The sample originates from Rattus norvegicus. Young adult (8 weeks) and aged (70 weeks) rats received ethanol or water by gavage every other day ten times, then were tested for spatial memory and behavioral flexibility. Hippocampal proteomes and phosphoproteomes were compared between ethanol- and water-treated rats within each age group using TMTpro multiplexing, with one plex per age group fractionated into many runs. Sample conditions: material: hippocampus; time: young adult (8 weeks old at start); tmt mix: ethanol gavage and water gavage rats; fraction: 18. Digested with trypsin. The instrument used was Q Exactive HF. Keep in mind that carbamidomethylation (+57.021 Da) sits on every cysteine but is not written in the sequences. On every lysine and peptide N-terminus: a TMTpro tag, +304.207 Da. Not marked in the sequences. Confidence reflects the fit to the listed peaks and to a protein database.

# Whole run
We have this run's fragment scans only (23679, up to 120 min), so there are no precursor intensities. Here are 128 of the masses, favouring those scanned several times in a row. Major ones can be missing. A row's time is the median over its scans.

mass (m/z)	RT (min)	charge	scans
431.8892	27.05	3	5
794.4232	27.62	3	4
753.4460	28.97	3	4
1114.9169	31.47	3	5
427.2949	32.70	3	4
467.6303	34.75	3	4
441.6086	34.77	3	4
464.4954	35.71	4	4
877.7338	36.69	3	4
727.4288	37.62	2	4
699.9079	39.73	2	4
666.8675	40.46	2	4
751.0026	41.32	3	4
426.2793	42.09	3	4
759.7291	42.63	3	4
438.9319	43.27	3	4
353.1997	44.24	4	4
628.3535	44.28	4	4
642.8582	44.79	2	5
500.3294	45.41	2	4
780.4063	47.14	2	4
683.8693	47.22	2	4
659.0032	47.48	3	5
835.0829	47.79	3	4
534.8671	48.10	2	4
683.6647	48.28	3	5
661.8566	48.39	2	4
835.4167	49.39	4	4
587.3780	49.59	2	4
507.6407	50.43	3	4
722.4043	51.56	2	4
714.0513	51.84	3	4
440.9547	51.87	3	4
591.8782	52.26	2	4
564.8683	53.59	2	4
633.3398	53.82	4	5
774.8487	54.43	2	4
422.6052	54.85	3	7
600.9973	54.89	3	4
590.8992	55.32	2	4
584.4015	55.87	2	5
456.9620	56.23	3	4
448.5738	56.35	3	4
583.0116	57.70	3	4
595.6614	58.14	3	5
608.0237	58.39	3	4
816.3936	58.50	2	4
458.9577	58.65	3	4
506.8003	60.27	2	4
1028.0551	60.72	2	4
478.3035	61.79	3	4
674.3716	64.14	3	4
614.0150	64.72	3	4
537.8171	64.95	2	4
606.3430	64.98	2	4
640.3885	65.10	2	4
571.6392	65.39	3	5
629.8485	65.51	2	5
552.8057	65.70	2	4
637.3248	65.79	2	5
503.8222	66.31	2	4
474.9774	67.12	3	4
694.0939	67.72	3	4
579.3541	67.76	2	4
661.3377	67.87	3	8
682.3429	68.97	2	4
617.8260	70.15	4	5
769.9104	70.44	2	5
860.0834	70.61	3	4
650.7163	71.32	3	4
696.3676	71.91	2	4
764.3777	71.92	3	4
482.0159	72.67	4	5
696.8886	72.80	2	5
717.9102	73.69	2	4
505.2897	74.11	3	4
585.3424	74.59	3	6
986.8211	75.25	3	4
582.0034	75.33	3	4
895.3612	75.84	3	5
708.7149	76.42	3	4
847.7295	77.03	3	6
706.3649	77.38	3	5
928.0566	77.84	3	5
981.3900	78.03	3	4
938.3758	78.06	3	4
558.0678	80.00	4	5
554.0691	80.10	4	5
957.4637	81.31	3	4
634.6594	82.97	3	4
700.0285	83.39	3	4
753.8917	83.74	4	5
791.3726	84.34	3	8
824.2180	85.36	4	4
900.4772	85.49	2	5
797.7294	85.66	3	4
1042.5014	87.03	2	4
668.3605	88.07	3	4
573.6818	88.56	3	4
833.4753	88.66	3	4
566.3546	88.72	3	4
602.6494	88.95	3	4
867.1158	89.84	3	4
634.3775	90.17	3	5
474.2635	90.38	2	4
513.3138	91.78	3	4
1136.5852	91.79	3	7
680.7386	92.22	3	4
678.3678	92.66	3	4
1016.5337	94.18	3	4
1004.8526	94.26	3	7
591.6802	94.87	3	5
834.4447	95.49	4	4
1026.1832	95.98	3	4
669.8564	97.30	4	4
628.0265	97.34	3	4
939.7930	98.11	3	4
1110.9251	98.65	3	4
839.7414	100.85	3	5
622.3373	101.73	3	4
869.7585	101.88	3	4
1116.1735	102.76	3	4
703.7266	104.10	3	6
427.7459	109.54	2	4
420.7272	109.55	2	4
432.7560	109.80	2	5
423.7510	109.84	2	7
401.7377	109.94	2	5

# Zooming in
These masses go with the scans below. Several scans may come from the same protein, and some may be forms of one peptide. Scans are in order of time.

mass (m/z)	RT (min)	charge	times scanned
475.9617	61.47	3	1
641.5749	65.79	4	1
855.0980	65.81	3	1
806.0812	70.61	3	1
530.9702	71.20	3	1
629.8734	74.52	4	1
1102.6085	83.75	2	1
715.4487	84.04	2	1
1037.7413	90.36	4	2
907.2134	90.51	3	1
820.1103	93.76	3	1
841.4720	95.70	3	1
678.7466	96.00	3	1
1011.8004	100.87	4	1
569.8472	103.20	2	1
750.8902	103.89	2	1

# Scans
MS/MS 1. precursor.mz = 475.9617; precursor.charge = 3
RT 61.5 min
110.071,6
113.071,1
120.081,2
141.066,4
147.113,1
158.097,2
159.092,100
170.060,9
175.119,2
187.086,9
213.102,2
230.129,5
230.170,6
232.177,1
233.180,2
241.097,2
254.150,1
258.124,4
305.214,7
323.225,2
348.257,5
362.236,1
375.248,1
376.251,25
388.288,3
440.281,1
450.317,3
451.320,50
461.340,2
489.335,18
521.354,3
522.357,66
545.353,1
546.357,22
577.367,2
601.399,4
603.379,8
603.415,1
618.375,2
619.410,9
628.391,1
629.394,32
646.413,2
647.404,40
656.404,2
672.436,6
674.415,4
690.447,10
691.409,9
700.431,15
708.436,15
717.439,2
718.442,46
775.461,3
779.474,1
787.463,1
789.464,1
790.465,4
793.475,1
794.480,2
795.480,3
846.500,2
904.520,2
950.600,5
Top hit: ALGTAWAK (99%)
Annotated peaks: 159.09 -> W immonium, 230.13 -> int(AW-CO), 258.12 -> int(AW), 305.21 -> cleaved tag, 348.26 -> a1, 376.25 -> b1, 451.32 -> y1, 461.34 -> a2, 489.34 -> b2, 522.36 -> y2, 546.36 -> b3, 619.41 -> a4, 629.39 -> b4-H2O, 647.40 -> b4, 690.45 -> a5, 691.41 -> y3-NH3, 700.43 -> b5-H2O, 708.44 -> y3, 718.44 -> b5, 779.47 -> y4, 904.52 -> b6

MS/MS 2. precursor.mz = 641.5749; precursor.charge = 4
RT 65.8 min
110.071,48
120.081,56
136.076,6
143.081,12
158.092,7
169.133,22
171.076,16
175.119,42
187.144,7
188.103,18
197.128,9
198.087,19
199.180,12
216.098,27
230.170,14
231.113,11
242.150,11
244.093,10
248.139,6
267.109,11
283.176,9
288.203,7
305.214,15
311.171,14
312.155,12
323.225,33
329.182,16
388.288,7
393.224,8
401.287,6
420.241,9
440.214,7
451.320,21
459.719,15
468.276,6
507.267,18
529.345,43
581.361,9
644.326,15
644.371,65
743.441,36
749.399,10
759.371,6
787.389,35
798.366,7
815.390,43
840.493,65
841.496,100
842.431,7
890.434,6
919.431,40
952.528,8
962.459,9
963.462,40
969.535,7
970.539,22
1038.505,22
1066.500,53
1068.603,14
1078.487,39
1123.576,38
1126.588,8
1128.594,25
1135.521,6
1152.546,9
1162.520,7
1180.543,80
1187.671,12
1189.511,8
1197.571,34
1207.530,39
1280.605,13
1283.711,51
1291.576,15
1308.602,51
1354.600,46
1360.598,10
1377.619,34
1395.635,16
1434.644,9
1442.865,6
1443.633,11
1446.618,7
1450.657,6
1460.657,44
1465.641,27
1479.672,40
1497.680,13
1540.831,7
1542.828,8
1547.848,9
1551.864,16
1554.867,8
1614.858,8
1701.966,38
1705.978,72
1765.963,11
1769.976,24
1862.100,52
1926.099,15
Top hit: HETDMFNQSTVEPVDQLLR (99%)
Annotated peaks: 110.07 -> H immonium, 120.08 -> F immonium, 158.09 -> y1-NH3, 175.12 -> y1, 288.20 -> y2, 305.21 -> cleaved tag, 312.16 -> int(PVD), 401.29 -> y3, 440.21 -> int(PVDQ), 459.72 -> b5^2, 529.35 -> y4, 644.37 -> y5, 743.44 -> y6, 787.39 -> b4, 840.49 -> y7, 969.54 -> y8, 1068.60 -> y9, 1162.52 -> b7-NH3

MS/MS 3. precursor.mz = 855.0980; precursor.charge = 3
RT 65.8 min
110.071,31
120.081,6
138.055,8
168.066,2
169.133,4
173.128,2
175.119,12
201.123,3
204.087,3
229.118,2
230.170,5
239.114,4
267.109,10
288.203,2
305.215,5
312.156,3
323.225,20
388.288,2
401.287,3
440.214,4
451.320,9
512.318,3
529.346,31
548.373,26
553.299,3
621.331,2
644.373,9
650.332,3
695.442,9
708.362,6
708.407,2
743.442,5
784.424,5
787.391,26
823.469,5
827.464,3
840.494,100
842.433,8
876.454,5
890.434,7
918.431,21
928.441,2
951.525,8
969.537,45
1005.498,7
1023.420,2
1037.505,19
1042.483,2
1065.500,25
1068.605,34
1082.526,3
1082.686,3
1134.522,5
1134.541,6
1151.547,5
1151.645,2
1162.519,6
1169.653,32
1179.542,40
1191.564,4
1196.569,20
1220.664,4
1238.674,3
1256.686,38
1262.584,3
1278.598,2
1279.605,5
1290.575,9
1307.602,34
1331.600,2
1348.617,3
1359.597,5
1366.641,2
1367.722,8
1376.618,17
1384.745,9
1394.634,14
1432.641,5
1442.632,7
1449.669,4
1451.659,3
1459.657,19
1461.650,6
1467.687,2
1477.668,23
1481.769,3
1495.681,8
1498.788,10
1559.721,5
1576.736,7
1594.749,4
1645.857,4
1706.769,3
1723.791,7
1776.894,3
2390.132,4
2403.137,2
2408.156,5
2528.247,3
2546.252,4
Same neutral mass as scan 2, at another charge and at about the same time. Shared peaks include that scan's y2, y3, y4, y5, y6, y7, y8 and y9.
Top hit: HETDMFNQSTVEPVDQLLR (99%)
Annotated peaks: 110.07 -> H immonium, 120.08 -> F immonium, 173.13 -> int(TV-CO), 175.12 -> y1, 201.12 -> int(TV), 229.12 -> int(VE), 288.20 -> y2, 305.22 -> cleaved tag, 312.16 -> int(PVD), 401.29 -> y3, 440.21 -> int(PVDQ), 512.32 -> y4-NH3, 529.35 -> y4, 553.30 -> int(PVDQL), 644.37 -> y5, 743.44 -> y6, 787.39 -> b4, 823.47 -> y7-NH3, 840.49 -> y7, 890.43 -> a5, 918.43 -> b5, 951.53 -> y8-H2O, 969.54 -> y8, 1037.51 -> a6, 1065.50 -> b6, 1068.61 -> y9, 1151.55 -> a7, 1151.65 -> y10-H2O, 1162.52 -> b7-NH3, 1169.65 -> y10, 1179.54 -> b7, 1238.67 -> y11-H2O, 1256.69 -> y11, 1279.61 -> a8, 1290.58 -> b8-NH3, 1307.60 -> b8, 1366.64 -> a9, 1367.72 -> y12-NH3, 1376.62 -> b9-H2O, 1384.75 -> y12, 1394.63 -> b9, 1467.69 -> a10, 1477.67 -> b10-H2O, 1481.77 -> y13-NH3, 1495.68 -> b10, 1498.79 -> y13, 1576.74 -> b11-H2O, 1594.75 -> b11, 1645.86 -> y14, 1706.77 -> b12-NH3, 1723.79 -> b12, 1776.89 -> y15

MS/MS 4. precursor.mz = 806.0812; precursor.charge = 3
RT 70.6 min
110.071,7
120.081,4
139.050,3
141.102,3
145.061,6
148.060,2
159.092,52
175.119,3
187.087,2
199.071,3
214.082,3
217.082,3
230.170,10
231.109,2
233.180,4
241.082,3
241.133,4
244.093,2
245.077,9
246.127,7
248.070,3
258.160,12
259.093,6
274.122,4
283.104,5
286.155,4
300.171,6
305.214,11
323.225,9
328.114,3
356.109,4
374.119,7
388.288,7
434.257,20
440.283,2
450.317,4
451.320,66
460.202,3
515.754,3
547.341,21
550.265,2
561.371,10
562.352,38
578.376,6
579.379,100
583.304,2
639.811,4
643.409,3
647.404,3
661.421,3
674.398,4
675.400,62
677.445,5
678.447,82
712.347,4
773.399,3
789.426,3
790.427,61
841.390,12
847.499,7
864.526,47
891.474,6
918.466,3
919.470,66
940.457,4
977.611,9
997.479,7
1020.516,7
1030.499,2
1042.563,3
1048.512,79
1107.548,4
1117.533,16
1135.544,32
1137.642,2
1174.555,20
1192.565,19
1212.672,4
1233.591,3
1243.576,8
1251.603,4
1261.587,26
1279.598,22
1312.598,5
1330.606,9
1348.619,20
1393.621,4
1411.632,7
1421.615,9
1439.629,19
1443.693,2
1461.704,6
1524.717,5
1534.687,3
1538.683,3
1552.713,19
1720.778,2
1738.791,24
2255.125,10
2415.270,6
Top hit: ELQDEESGSCLWVQK (99%)
Annotated peaks: 145.06 -> int(SG), 159.09 -> W immonium, 199.07 -> int(ES-H2O), 217.08 -> int(ES), 241.08 -> int(EE-H2O), 244.09 -> int(QD), 245.08 -> int(DE), 246.13 -> int(CL-CO), 248.07 -> int(SC), 258.16 -> int(WV-CO), 259.09 -> int(EE), 274.12 -> int(CL), 286.16 -> int(WV), 300.17 -> int(LW), 305.21 -> cleaved tag, 356.11 -> int(DEE-H2O), 374.12 -> int(DEE), 434.26 -> b1, 451.32 -> y1, 460.20 -> int(CLW), 547.34 -> b2, 561.37 -> y2-H2O, 562.35 -> y2-NH3, 579.38 -> y2, 647.40 -> a3, 661.42 -> y3-NH3, 675.40 -> b3, 678.45 -> y3, 773.40 -> b4-NH3, 790.43 -> b4, 847.50 -> y4-NH3, 864.53 -> y4, 891.47 -> a5, 919.47 -> b5, 977.61 -> y5, 1020.52 -> a6, 1030.50 -> b6-H2O, 1048.51 -> b6, 1107.55 -> a7, 1117.53 -> b7-H2O, 1135.54 -> b7, 1137.64 -> y6, 1174.56 -> b8-H2O, 1192.57 -> b8, 1251.60 -> a9, 1261.59 -> b9-H2O, 1279.60 -> b9, 1411.63 -> a10, 1421.62 -> b10-H2O, 1439.63 -> b10, 1524.72 -> a11, 1552.71 -> b11, 1720.78 -> b12-H2O, 1738.79 -> b12

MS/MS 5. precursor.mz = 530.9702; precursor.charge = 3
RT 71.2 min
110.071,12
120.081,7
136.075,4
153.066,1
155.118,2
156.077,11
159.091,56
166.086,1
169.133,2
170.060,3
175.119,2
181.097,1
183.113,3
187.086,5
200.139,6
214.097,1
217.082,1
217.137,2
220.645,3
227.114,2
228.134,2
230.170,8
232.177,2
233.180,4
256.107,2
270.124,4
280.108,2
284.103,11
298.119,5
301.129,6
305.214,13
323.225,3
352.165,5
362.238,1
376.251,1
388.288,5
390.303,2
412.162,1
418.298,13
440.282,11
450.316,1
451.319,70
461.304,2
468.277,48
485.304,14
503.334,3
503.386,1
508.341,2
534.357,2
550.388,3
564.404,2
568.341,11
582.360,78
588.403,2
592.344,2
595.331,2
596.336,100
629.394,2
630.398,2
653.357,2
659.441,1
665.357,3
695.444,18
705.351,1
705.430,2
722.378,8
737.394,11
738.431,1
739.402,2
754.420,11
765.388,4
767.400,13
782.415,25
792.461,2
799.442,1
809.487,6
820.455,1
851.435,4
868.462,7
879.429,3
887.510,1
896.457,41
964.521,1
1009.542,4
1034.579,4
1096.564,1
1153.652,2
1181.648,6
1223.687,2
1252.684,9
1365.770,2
Top hit: YQWNIMK (99%)
Annotated peaks: 136.08 -> Y immonium, 159.09 -> W immonium, 200.14 -> int(NI-CO), 228.13 -> int(NI), 301.13 -> int(WN), 305.21 -> cleaved tag, 440.28 -> a1, 451.32 -> y1, 468.28 -> b1, 568.34 -> a2, 582.36 -> y2, 596.34 -> b2, 695.44 -> y3, 754.42 -> a3, 765.39 -> b3-NH3, 782.42 -> b3, 792.46 -> y4-NH3, 809.49 -> y4, 868.46 -> a4, 879.43 -> b4-NH3, 896.46 -> b4, 1009.54 -> b5

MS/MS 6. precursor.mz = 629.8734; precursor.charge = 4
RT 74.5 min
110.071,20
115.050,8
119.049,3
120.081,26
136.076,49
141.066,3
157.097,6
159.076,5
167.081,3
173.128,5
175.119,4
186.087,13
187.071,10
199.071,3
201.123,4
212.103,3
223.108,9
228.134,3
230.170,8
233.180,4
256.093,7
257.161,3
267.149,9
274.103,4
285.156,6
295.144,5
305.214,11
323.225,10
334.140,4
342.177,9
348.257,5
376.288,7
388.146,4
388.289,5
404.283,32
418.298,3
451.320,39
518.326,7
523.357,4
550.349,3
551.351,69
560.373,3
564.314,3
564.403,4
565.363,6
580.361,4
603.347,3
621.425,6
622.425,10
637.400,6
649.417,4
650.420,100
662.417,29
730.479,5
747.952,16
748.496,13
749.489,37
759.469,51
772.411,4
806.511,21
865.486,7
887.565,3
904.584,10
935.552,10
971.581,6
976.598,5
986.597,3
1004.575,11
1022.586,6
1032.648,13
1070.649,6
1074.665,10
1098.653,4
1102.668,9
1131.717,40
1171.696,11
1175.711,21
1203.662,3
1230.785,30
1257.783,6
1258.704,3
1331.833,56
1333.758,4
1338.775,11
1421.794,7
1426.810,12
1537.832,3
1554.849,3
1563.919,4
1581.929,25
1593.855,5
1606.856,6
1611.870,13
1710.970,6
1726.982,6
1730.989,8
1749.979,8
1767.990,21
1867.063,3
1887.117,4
Top hit: VFVVGESYTVVQRPSLK (99%)
Annotated peaks: 120.08 -> F immonium, 136.08 -> Y immonium, 157.10 -> int(VG), 159.08 -> int(GE-CO), 173.13 -> int(TV-CO), 187.07 -> int(GE), 201.12 -> int(TV), 228.13 -> int(VQ), 256.09 -> int(GES-H2O), 274.10 -> int(GES), 305.21 -> cleaved tag, 376.29 -> a1, 404.28 -> b1, 451.32 -> y1, 523.36 -> a2, 551.35 -> b2, 564.40 -> y2, 622.43 -> a3, 650.42 -> b3, 730.48 -> y4-H2O, 747.95 -> y10^2, 748.50 -> y4, 749.49 -> b4, 806.51 -> b5, 887.57 -> y5-NH3, 904.58 -> y5, 935.55 -> b6, 1004.58 -> b7-H2O, 1022.59 -> b7, 1032.65 -> y6, 1131.72 -> y7, 1230.79 -> y8, 1331.83 -> y9, 1563.92 -> y11-H2O, 1581.93 -> y11, 1710.97 -> y12, 1749.98 -> y13-H2O, 1767.99 -> y13, 1867.06 -> y14

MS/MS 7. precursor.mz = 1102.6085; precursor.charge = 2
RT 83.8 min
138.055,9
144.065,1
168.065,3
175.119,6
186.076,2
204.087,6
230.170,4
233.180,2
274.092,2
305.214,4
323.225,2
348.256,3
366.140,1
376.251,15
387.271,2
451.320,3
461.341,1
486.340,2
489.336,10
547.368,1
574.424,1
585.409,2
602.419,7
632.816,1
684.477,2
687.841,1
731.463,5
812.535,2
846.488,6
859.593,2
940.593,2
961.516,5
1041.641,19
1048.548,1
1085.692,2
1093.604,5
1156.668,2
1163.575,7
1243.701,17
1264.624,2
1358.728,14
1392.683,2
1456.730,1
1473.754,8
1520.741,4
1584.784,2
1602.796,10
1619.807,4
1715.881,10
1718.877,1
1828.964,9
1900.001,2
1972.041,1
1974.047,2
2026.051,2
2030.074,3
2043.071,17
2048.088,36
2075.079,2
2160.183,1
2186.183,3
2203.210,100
Top hit: ALLEDDSDTQQVVVLVR (99%)
Annotated peaks: 175.12 -> y1, 305.21 -> cleaved tag, 348.26 -> a1, 376.25 -> b1, 387.27 -> y3, 461.34 -> a2, 486.34 -> y4, 489.34 -> b2, 574.42 -> a3, 585.41 -> y5, 602.42 -> b3, 684.48 -> y6, 731.46 -> b4, 812.54 -> y7, 846.49 -> b5, 940.59 -> y8, 961.52 -> b6, 1041.64 -> y9, 1048.55 -> b7, 1093.60 -> precursor-H2O^2, 1156.67 -> y10, 1163.58 -> b8, 1243.70 -> y11, 1264.62 -> b9, 1358.73 -> y12, 1392.68 -> b10, 1456.73 -> y13-NH3, 1473.75 -> y13, 1520.74 -> b11, 1584.78 -> y14-H2O, 1602.80 -> y14, 1619.81 -> b12, 1715.88 -> y15, 1718.88 -> b13, 1828.96 -> y16

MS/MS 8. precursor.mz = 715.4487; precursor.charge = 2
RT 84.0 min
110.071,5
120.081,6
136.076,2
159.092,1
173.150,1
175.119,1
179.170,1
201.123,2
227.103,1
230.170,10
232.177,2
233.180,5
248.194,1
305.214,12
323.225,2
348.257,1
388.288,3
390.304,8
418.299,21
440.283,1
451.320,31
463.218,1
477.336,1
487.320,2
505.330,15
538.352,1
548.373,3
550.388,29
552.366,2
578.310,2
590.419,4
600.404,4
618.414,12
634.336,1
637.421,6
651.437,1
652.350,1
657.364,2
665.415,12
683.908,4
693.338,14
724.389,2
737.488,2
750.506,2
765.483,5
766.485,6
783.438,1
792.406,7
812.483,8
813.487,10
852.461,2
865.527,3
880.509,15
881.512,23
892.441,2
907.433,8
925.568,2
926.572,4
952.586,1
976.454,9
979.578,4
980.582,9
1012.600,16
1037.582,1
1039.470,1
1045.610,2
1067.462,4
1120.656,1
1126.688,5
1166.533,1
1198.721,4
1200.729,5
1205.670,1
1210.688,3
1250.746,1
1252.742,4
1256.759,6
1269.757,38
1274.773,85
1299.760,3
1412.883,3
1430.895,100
Top hit: LSIFDVK (99%)
Annotated peaks: 120.08 -> F immonium, 305.21 -> cleaved tag, 390.30 -> a1, 418.30 -> b1, 451.32 -> y1, 463.22 -> int(SIFD), 477.34 -> a2, 487.32 -> b2-H2O, 505.33 -> b2, 550.39 -> y2, 590.42 -> a3, 600.40 -> b3-H2O, 618.41 -> b3, 665.42 -> y3, 737.49 -> a4, 765.48 -> b4, 812.48 -> y4, 880.51 -> b5, 925.57 -> y5, 979.58 -> b6, 1012.60 -> y6
Probably mixed in: DSADVDCVLDLSVK, 3+, precursor 715.39. Ions: 578.31 -> b3, 637.42 -> y3, 693.34 -> b4, 750.51 -> y4, 792.41 -> b5, 865.53 -> y5, 907.43 -> b6, 1067.46 -> b7, 1166.53 -> b8

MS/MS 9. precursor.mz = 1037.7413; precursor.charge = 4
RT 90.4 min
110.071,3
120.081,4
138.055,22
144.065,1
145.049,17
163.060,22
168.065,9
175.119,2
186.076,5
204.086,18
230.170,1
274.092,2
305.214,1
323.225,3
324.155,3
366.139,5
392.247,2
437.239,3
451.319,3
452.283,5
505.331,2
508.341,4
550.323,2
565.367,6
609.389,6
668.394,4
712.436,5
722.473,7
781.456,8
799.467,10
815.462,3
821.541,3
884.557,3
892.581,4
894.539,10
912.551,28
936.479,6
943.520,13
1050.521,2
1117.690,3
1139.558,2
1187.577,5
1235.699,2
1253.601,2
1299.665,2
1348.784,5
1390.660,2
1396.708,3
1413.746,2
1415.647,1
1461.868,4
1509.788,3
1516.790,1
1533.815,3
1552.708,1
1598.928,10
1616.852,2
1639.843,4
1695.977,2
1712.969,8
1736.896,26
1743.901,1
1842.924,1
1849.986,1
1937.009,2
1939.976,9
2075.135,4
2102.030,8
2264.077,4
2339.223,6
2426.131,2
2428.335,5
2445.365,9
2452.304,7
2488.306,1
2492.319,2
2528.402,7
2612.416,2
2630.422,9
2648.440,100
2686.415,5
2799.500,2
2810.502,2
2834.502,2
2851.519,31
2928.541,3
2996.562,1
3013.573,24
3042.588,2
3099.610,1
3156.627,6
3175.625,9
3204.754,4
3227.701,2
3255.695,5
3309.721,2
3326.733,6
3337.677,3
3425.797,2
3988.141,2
Top hit: FIFSLPPEIIHNPN(HexNAc2Hex8)FTVR (90%)
Annotated peaks: 110.07 -> H immonium, 120.08 -> F immonium, 138.06 -> HexNAc fragment, 144.07 -> HexNAc fragment, 168.07 -> HexNAc-2H2O, 175.12 -> y1, 186.08 -> HexNAc-H2O, 204.09 -> HexNAc, 305.21 -> cleaved tag, 324.16 -> int(PPE), 366.14 -> HexHexNAc, 437.24 -> int(LPPE), 452.28 -> b1, 550.32 -> int(PPEII), 565.37 -> b2, 712.44 -> b3, 781.46 -> b4-H2O, 799.47 -> b4, 884.56 -> a5, 894.54 -> b5-H2O, 912.55 -> b5, 1235.70 -> b8, 1348.78 -> b9, 1461.87 -> b10, 1516.79 -> y13-NH3, 1533.82 -> y13, 1598.93 -> b11, 1712.97 -> b12, 2445.37 -> Y0, 2648.44 -> Y1, 2851.52 -> Y2, 3013.57 -> Y3, 3175.63 -> Y4, 3337.68 -> Y5

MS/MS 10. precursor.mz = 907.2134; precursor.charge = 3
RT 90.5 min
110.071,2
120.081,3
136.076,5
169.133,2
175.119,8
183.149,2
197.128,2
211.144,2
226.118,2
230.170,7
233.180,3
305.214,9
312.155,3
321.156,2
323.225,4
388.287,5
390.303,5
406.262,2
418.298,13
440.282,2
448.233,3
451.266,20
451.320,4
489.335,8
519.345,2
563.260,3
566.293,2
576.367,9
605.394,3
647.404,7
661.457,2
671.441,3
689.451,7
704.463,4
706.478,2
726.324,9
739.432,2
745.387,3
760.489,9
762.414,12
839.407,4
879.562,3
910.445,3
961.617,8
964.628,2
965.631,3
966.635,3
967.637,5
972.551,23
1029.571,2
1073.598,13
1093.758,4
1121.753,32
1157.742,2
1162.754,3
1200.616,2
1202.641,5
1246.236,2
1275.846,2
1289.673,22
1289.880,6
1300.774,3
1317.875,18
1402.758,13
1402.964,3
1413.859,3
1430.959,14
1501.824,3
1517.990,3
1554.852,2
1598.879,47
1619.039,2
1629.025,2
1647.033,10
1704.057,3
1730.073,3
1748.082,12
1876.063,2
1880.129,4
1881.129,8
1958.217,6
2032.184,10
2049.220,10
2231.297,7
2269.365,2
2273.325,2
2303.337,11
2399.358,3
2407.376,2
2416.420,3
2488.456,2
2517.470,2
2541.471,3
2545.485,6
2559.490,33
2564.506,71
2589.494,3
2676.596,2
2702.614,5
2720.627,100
Top hit: IASIKPVISETPLPVDLYR (99%)
Annotated peaks: 136.08 -> Y immonium, 169.13 -> int(PV-CO), 175.12 -> y1, 183.15 -> int(PL-CO), 197.13 -> int(PV), 211.14 -> int(PL), 305.21 -> cleaved tag, 312.16 -> int(PVD), 321.16 -> y2-NH3, 390.30 -> a1, 418.30 -> b1, 451.27 -> y3, 489.34 -> b2, 566.29 -> y4, 576.37 -> b3, 661.46 -> a4, 671.44 -> b4-H2O, 689.45 -> b4, 704.46 -> int(ASIK), 745.39 -> y6-NH3, 762.41 -> y6, 972.55 -> y8, 1073.60 -> y9, 1093.76 -> a5, 1121.75 -> b5, 1202.64 -> y10, 1289.67 -> y11, 1289.88 -> a7, 1317.88 -> b7, 1402.76 -> y12, 1402.96 -> a8, 1430.96 -> b8, 1501.82 -> y13, 1517.99 -> b9, 1598.88 -> y14, 1619.04 -> a10, 1629.03 -> b10-H2O, 1647.03 -> b10, 1730.07 -> b11-H2O, 1748.08 -> b11, 1958.22 -> b13, 2231.30 -> y17, 2269.37 -> b16

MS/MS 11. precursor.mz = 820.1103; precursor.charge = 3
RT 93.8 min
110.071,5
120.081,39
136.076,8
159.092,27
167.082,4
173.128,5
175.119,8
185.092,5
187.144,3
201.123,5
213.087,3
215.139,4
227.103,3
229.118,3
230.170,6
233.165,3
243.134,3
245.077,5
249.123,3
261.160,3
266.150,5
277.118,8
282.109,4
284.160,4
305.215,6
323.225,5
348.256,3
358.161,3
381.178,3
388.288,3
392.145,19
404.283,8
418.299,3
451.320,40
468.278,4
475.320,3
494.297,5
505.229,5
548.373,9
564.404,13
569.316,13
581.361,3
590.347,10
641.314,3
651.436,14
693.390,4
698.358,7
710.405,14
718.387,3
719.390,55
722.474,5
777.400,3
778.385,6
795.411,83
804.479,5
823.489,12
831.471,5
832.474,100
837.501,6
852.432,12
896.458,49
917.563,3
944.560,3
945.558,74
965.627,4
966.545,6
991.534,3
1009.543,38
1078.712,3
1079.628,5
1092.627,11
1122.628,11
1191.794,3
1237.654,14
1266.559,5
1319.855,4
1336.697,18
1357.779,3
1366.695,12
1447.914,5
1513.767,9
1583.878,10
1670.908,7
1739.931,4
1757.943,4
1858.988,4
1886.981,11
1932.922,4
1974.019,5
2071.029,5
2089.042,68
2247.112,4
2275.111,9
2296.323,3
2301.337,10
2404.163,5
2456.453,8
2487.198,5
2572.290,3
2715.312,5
Top hit: VADELLFEDLLTPEGSHIR (99%)
Annotated peaks: 110.07 -> H immonium, 120.08 -> F immonium, 175.12 -> y1, 187.14 -> int(LT-CO), 201.12 -> int(DL-CO), 215.14 -> int(LT), 227.10 -> int(PE), 229.12 -> int(DL), 233.17 -> int(LF-CO), 243.13 -> int(EL), 245.08 -> int(DE), 249.12 -> int(FE-CO), 261.16 -> int(LF), 277.12 -> int(FE), 305.22 -> cleaved tag, 358.16 -> int(DEL), 392.15 -> int(FED), 404.28 -> b1, 475.32 -> b2, 505.23 -> int(LFED), 569.32 -> y5, 590.35 -> b3, 698.36 -> y6, 719.39 -> b4, 777.40 -> y7-H2O, 778.39 -> y7-NH3, 795.41 -> y7, 804.48 -> a5, 832.47 -> b5, 896.46 -> y8, 917.56 -> a6, 945.56 -> b6, 991.53 -> y9-H2O, 1009.54 -> y9, 1092.63 -> b7, 1122.63 -> y10, 1237.65 -> y11, 1336.70 -> b9, 1366.70 -> y12, 1513.77 -> y13, 1739.93 -> y15

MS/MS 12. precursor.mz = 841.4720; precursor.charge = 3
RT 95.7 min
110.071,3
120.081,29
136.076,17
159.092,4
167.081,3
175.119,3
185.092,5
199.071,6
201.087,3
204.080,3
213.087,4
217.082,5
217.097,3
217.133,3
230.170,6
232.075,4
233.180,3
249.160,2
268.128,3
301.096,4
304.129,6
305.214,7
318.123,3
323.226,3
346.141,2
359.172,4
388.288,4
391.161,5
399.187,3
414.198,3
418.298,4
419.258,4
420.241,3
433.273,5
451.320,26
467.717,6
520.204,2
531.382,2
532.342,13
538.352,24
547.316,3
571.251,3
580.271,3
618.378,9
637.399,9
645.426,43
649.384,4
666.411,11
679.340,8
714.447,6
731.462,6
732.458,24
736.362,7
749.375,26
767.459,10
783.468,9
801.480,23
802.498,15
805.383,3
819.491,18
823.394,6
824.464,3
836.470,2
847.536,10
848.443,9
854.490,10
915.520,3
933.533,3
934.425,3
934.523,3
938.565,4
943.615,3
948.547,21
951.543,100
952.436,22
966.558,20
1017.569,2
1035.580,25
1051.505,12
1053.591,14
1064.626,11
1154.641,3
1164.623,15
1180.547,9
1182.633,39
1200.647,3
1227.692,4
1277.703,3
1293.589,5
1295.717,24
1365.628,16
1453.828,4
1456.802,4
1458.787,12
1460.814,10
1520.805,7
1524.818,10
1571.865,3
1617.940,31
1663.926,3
Top hit: NLISSFSELYLPSTQSK (99%)
Annotated peaks: 120.08 -> F immonium, 136.08 -> Y immonium, 167.08 -> int(PS-H2O), 185.09 -> int(PS), 199.07 -> int(SE-H2O), 217.08 -> int(SE), 305.21 -> cleaved tag, 414.20 -> int(PSTQ), 419.26 -> b1, 451.32 -> y1, 532.34 -> b2, 538.35 -> y2, 645.43 -> b3, 649.38 -> y3-NH3, 666.41 -> y3, 714.45 -> b4-H2O, 732.46 -> b4, 767.46 -> y4, 801.48 -> b5-H2O, 819.49 -> b5, 854.49 -> y5, 933.53 -> y6-H2O, 934.52 -> y6-NH3, 938.57 -> a6, 948.55 -> b6-H2O, 951.54 -> y6, 966.56 -> b6, 1035.58 -> b7-H2O, 1053.59 -> b7, 1064.63 -> y7, 1154.64 -> a8, 1164.62 -> b8-H2O, 1182.63 -> b8, 1227.69 -> y8, 1277.70 -> b9-H2O, 1295.72 -> b9, 1458.79 -> b10, 1571.87 -> b11

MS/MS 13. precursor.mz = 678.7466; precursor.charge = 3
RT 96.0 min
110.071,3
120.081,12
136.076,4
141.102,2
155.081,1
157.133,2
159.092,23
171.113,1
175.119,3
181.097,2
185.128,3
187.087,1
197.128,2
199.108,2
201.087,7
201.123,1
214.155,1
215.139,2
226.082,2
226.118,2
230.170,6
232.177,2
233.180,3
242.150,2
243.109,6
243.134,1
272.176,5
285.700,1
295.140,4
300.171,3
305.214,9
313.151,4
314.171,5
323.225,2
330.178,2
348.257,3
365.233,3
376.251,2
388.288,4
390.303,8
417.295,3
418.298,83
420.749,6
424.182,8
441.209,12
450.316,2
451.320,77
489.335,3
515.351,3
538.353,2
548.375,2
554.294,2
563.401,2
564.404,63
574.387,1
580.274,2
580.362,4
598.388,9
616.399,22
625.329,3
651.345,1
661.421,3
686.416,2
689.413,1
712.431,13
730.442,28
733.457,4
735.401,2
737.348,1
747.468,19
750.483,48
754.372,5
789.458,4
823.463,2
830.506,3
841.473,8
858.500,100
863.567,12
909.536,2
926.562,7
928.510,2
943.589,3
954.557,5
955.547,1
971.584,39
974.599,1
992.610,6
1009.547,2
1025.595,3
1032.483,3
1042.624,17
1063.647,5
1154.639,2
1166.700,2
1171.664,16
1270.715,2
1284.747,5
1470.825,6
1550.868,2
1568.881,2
Top hit: IPTNQLAELWLK (99%)
Annotated peaks: 157.13 -> int(LA-CO), 159.09 -> W immonium, 171.11 -> int(PT-CO), 181.10 -> int(PT-H2O), 185.13 -> int(LA), 199.11 -> int(PT), 201.09 -> int(AE), 214.16 -> int(QL-CO), 215.14 -> int(EL-CO), 242.15 -> int(QL), 243.11 -> int(NQ), 243.13 -> int(EL), 272.18 -> int(LW-CO), 295.14 -> int(PTN-H2O), 300.17 -> int(LW), 305.21 -> cleaved tag, 313.15 -> int(PTN), 314.17 -> int(LAE), 390.30 -> a1, 418.30 -> b1, 441.21 -> int(PTNQ), 451.32 -> y1, 515.35 -> b2, 554.29 -> int(PTNQL), 564.40 -> y2, 580.36 -> y7-NH3^2, 598.39 -> b3-H2O, 616.40 -> b3, 625.33 -> int(PTNQLA), 712.43 -> b4-H2O, 730.44 -> b4, 733.46 -> y3-NH3, 750.48 -> y3, 830.51 -> a5, 841.47 -> b5-NH3, 858.50 -> b5, 863.57 -> y4, 943.59 -> a6, 954.56 -> b6-NH3, 971.58 -> b6, 974.60 -> y5-H2O, 992.61 -> y5, 1025.60 -> b7-NH3, 1042.62 -> b7, 1063.65 -> y6, 1154.64 -> b8-NH3, 1171.66 -> b8, 1284.75 -> b9, 1470.83 -> b10

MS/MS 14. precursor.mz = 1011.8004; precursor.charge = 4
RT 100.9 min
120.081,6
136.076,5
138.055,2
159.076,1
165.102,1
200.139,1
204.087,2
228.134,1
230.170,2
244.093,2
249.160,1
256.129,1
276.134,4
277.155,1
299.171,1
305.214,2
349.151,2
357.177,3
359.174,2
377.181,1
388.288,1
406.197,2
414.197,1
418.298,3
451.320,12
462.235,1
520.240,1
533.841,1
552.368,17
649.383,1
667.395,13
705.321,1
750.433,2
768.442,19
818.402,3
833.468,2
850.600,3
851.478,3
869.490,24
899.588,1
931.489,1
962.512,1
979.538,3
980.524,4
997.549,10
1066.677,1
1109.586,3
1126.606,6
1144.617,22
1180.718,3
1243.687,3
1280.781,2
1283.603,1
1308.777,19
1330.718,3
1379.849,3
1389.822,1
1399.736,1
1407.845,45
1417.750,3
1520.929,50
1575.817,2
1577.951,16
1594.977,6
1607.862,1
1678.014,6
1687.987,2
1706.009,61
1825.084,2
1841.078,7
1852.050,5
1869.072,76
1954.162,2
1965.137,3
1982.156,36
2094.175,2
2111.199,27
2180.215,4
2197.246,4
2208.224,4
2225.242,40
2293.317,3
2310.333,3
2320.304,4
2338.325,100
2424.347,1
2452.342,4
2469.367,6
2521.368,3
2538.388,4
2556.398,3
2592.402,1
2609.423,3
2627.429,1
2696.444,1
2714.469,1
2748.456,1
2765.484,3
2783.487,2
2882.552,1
Top hit: LKSENQVLGQYIENLMSASSVFQTTDTK (99%)
Annotated peaks: 120.08 -> F immonium, 136.08 -> Y immonium, 159.08 -> int(SA), 200.14 -> int(QV-CO), 228.13 -> int(QV), 244.09 -> int(EN), 249.16 -> int(YI-CO), 276.13 -> int(FQ), 277.16 -> int(YI), 299.17 -> int(LGQ), 305.21 -> cleaved tag, 349.15 -> int(GQY), 357.18 -> int(IEN), 359.17 -> int(NLM), 377.18 -> int(FQT), 406.20 -> int(YIE), 418.30 -> b1, 451.32 -> y1, 462.24 -> int(LGQY), 520.24 -> int(YIEN), 533.84 -> b4^2, 552.37 -> y2, 649.38 -> y3-H2O, 667.40 -> y3, 750.43 -> y4-H2O, 768.44 -> y4, 850.60 -> b2, 851.48 -> y5-H2O, 869.49 -> y5, 979.54 -> y6-H2O, 980.52 -> y6-NH3, 997.55 -> y6, 1066.68 -> b4, 1126.61 -> y7-H2O, 1144.62 -> y7, 1180.72 -> b5, 1243.69 -> y8, 1280.78 -> a6, 1308.78 -> b6, 1330.72 -> y9, 1379.85 -> a7, 1389.82 -> b7-H2O, 1399.74 -> y10-H2O, 1407.85 -> b7, 1417.75 -> y10, 1520.93 -> b8, 1575.82 -> y12, 1577.95 -> b9, 1678.01 -> a10, 1687.99 -> b10-H2O, 1706.01 -> b10, 1841.08 -> a11, 1852.05 -> b11-NH3, 1869.07 -> b11, 1954.16 -> a12, 1965.14 -> b12-NH3, 1982.16 -> b12, 2094.18 -> b13-NH3, 2111.20 -> b13, 2197.25 -> a14, 2208.22 -> b14-NH3, 2225.24 -> b14, 2310.33 -> a15, 2320.30 -> b15-H2O, 2338.33 -> b15, 2452.34 -> b16-NH3, 2469.37 -> b16, 2538.39 -> b17-H2O, 2556.40 -> b17, 2609.42 -> b18-H2O, 2627.43 -> b18, 2696.44 -> b19-H2O, 2714.47 -> b19, 2783.49 -> b20-H2O, 2882.55 -> b21-H2O

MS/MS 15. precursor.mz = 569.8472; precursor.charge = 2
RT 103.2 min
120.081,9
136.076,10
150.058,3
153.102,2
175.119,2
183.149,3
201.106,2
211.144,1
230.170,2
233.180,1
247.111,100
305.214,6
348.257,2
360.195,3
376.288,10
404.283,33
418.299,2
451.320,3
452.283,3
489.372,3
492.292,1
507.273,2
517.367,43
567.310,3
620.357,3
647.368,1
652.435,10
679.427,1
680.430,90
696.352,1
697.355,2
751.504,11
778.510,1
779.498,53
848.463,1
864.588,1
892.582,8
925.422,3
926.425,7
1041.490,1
Top hit: VIYVLPM (98%)
Annotated peaks: 136.08 -> Y immonium, 150.06 -> y1, 183.15 -> int(LP-CO), 211.14 -> int(LP), 247.11 -> y2, 305.21 -> cleaved tag, 360.20 -> y3, 376.29 -> a1, 404.28 -> b1, 489.37 -> a2, 517.37 -> b2, 652.44 -> a3, 680.43 -> b3, 751.50 -> a4, 779.50 -> b4, 864.59 -> a5, 892.58 -> b5

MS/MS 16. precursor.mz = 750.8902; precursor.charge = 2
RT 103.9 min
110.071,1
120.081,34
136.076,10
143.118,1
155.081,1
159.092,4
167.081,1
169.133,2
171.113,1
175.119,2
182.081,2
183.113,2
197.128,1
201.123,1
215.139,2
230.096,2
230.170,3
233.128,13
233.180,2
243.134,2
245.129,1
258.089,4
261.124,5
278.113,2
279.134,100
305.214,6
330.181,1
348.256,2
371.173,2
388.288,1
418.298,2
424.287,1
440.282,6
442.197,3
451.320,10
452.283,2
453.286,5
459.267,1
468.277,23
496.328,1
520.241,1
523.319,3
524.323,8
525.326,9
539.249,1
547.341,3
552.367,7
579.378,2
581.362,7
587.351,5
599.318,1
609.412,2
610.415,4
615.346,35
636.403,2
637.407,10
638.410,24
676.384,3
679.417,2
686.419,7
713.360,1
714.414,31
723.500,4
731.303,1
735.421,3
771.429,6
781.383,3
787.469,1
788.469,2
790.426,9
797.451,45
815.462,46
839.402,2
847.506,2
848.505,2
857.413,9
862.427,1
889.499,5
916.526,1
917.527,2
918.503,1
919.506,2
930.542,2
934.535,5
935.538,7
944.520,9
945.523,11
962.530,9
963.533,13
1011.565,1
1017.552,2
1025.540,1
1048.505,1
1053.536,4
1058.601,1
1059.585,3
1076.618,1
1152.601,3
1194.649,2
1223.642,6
Top hit: YFVTFPYPY (99%)
Annotated peaks: 120.08 -> F immonium, 136.08 -> Y immonium, 182.08 -> y1, 183.11 -> int(VT-H2O), 201.12 -> int(VT), 245.13 -> int(FP), 261.12 -> y2-H2O, 279.13 -> y2, 305.21 -> cleaved tag, 440.28 -> a1, 442.20 -> y3, 468.28 -> b1, 539.25 -> y4, 587.35 -> a2, 615.35 -> b2, 686.42 -> a3, 714.41 -> b3, 787.47 -> a4, 797.45 -> b4-H2O, 815.46 -> b4, 934.54 -> a5, 944.52 -> b5-H2O, 962.53 -> b5, 1059.59 -> b6

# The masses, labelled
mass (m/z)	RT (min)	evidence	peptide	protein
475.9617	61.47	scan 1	ALGTAWAK	Tenm2
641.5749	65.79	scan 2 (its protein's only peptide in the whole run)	HETDMFNQSTVEPVDQLLR	Gas7 (rests on one peptide)
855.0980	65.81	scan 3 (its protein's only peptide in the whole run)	HETDMFNQSTVEPVDQLLR	Gas7 (rests on one peptide)
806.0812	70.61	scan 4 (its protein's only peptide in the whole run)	ELQDEESGSCLWVQK	Ddn (rests on one peptide)
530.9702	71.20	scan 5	YQWNIMK	Lars1
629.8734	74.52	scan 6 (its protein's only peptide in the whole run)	VFVVGESYTVVQRPSLK	Itpk1 (rests on one peptide)
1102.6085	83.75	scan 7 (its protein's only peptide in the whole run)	ALLEDDSDTQQVVVLVR	Pcdhgc5 (rests on one peptide)
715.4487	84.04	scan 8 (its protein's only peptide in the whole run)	LSIFDVK	Mrps31 (rests on one peptide)
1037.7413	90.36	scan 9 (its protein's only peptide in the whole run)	FIFSLPPEIIHNPN(HexNAc2Hex8)FTVR	Cdh11 (rests on one peptide)
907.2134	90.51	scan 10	IASIKPVISETPLPVDLYR	Tenm2
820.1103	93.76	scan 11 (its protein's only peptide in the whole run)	VADELLFEDLLTPEGSHIR	Spta1 (rests on one peptide)
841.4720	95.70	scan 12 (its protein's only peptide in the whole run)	NLISSFSELYLPSTQSK	Enoph1 (rests on one peptide)
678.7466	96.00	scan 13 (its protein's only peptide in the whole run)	IPTNQLAELWLK	Myof (rests on one peptide)
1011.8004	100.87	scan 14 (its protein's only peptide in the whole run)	LKSENQVLGQYIENLMSASSVFQTTDTK	Scoc (rests on one peptide)
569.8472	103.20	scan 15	VIYVLPM	Lars1
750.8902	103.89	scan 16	YFVTFPYPY	Lars1

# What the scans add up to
- Scans 1 and 10: 2 peptides of Teneurin-2 (Tenm2, Q9R1K2). These scans cover residues 2100-2118 and 2703-2710 of its 2774 residues.
- Scans 5, 15 and 16: 3 peptides of Leucine--tRNA ligase, cytoplasmic (Lars1, Q5PPJ6). These scans cover residues 48-56, 158-164 and 373-379 of its 1178 residues.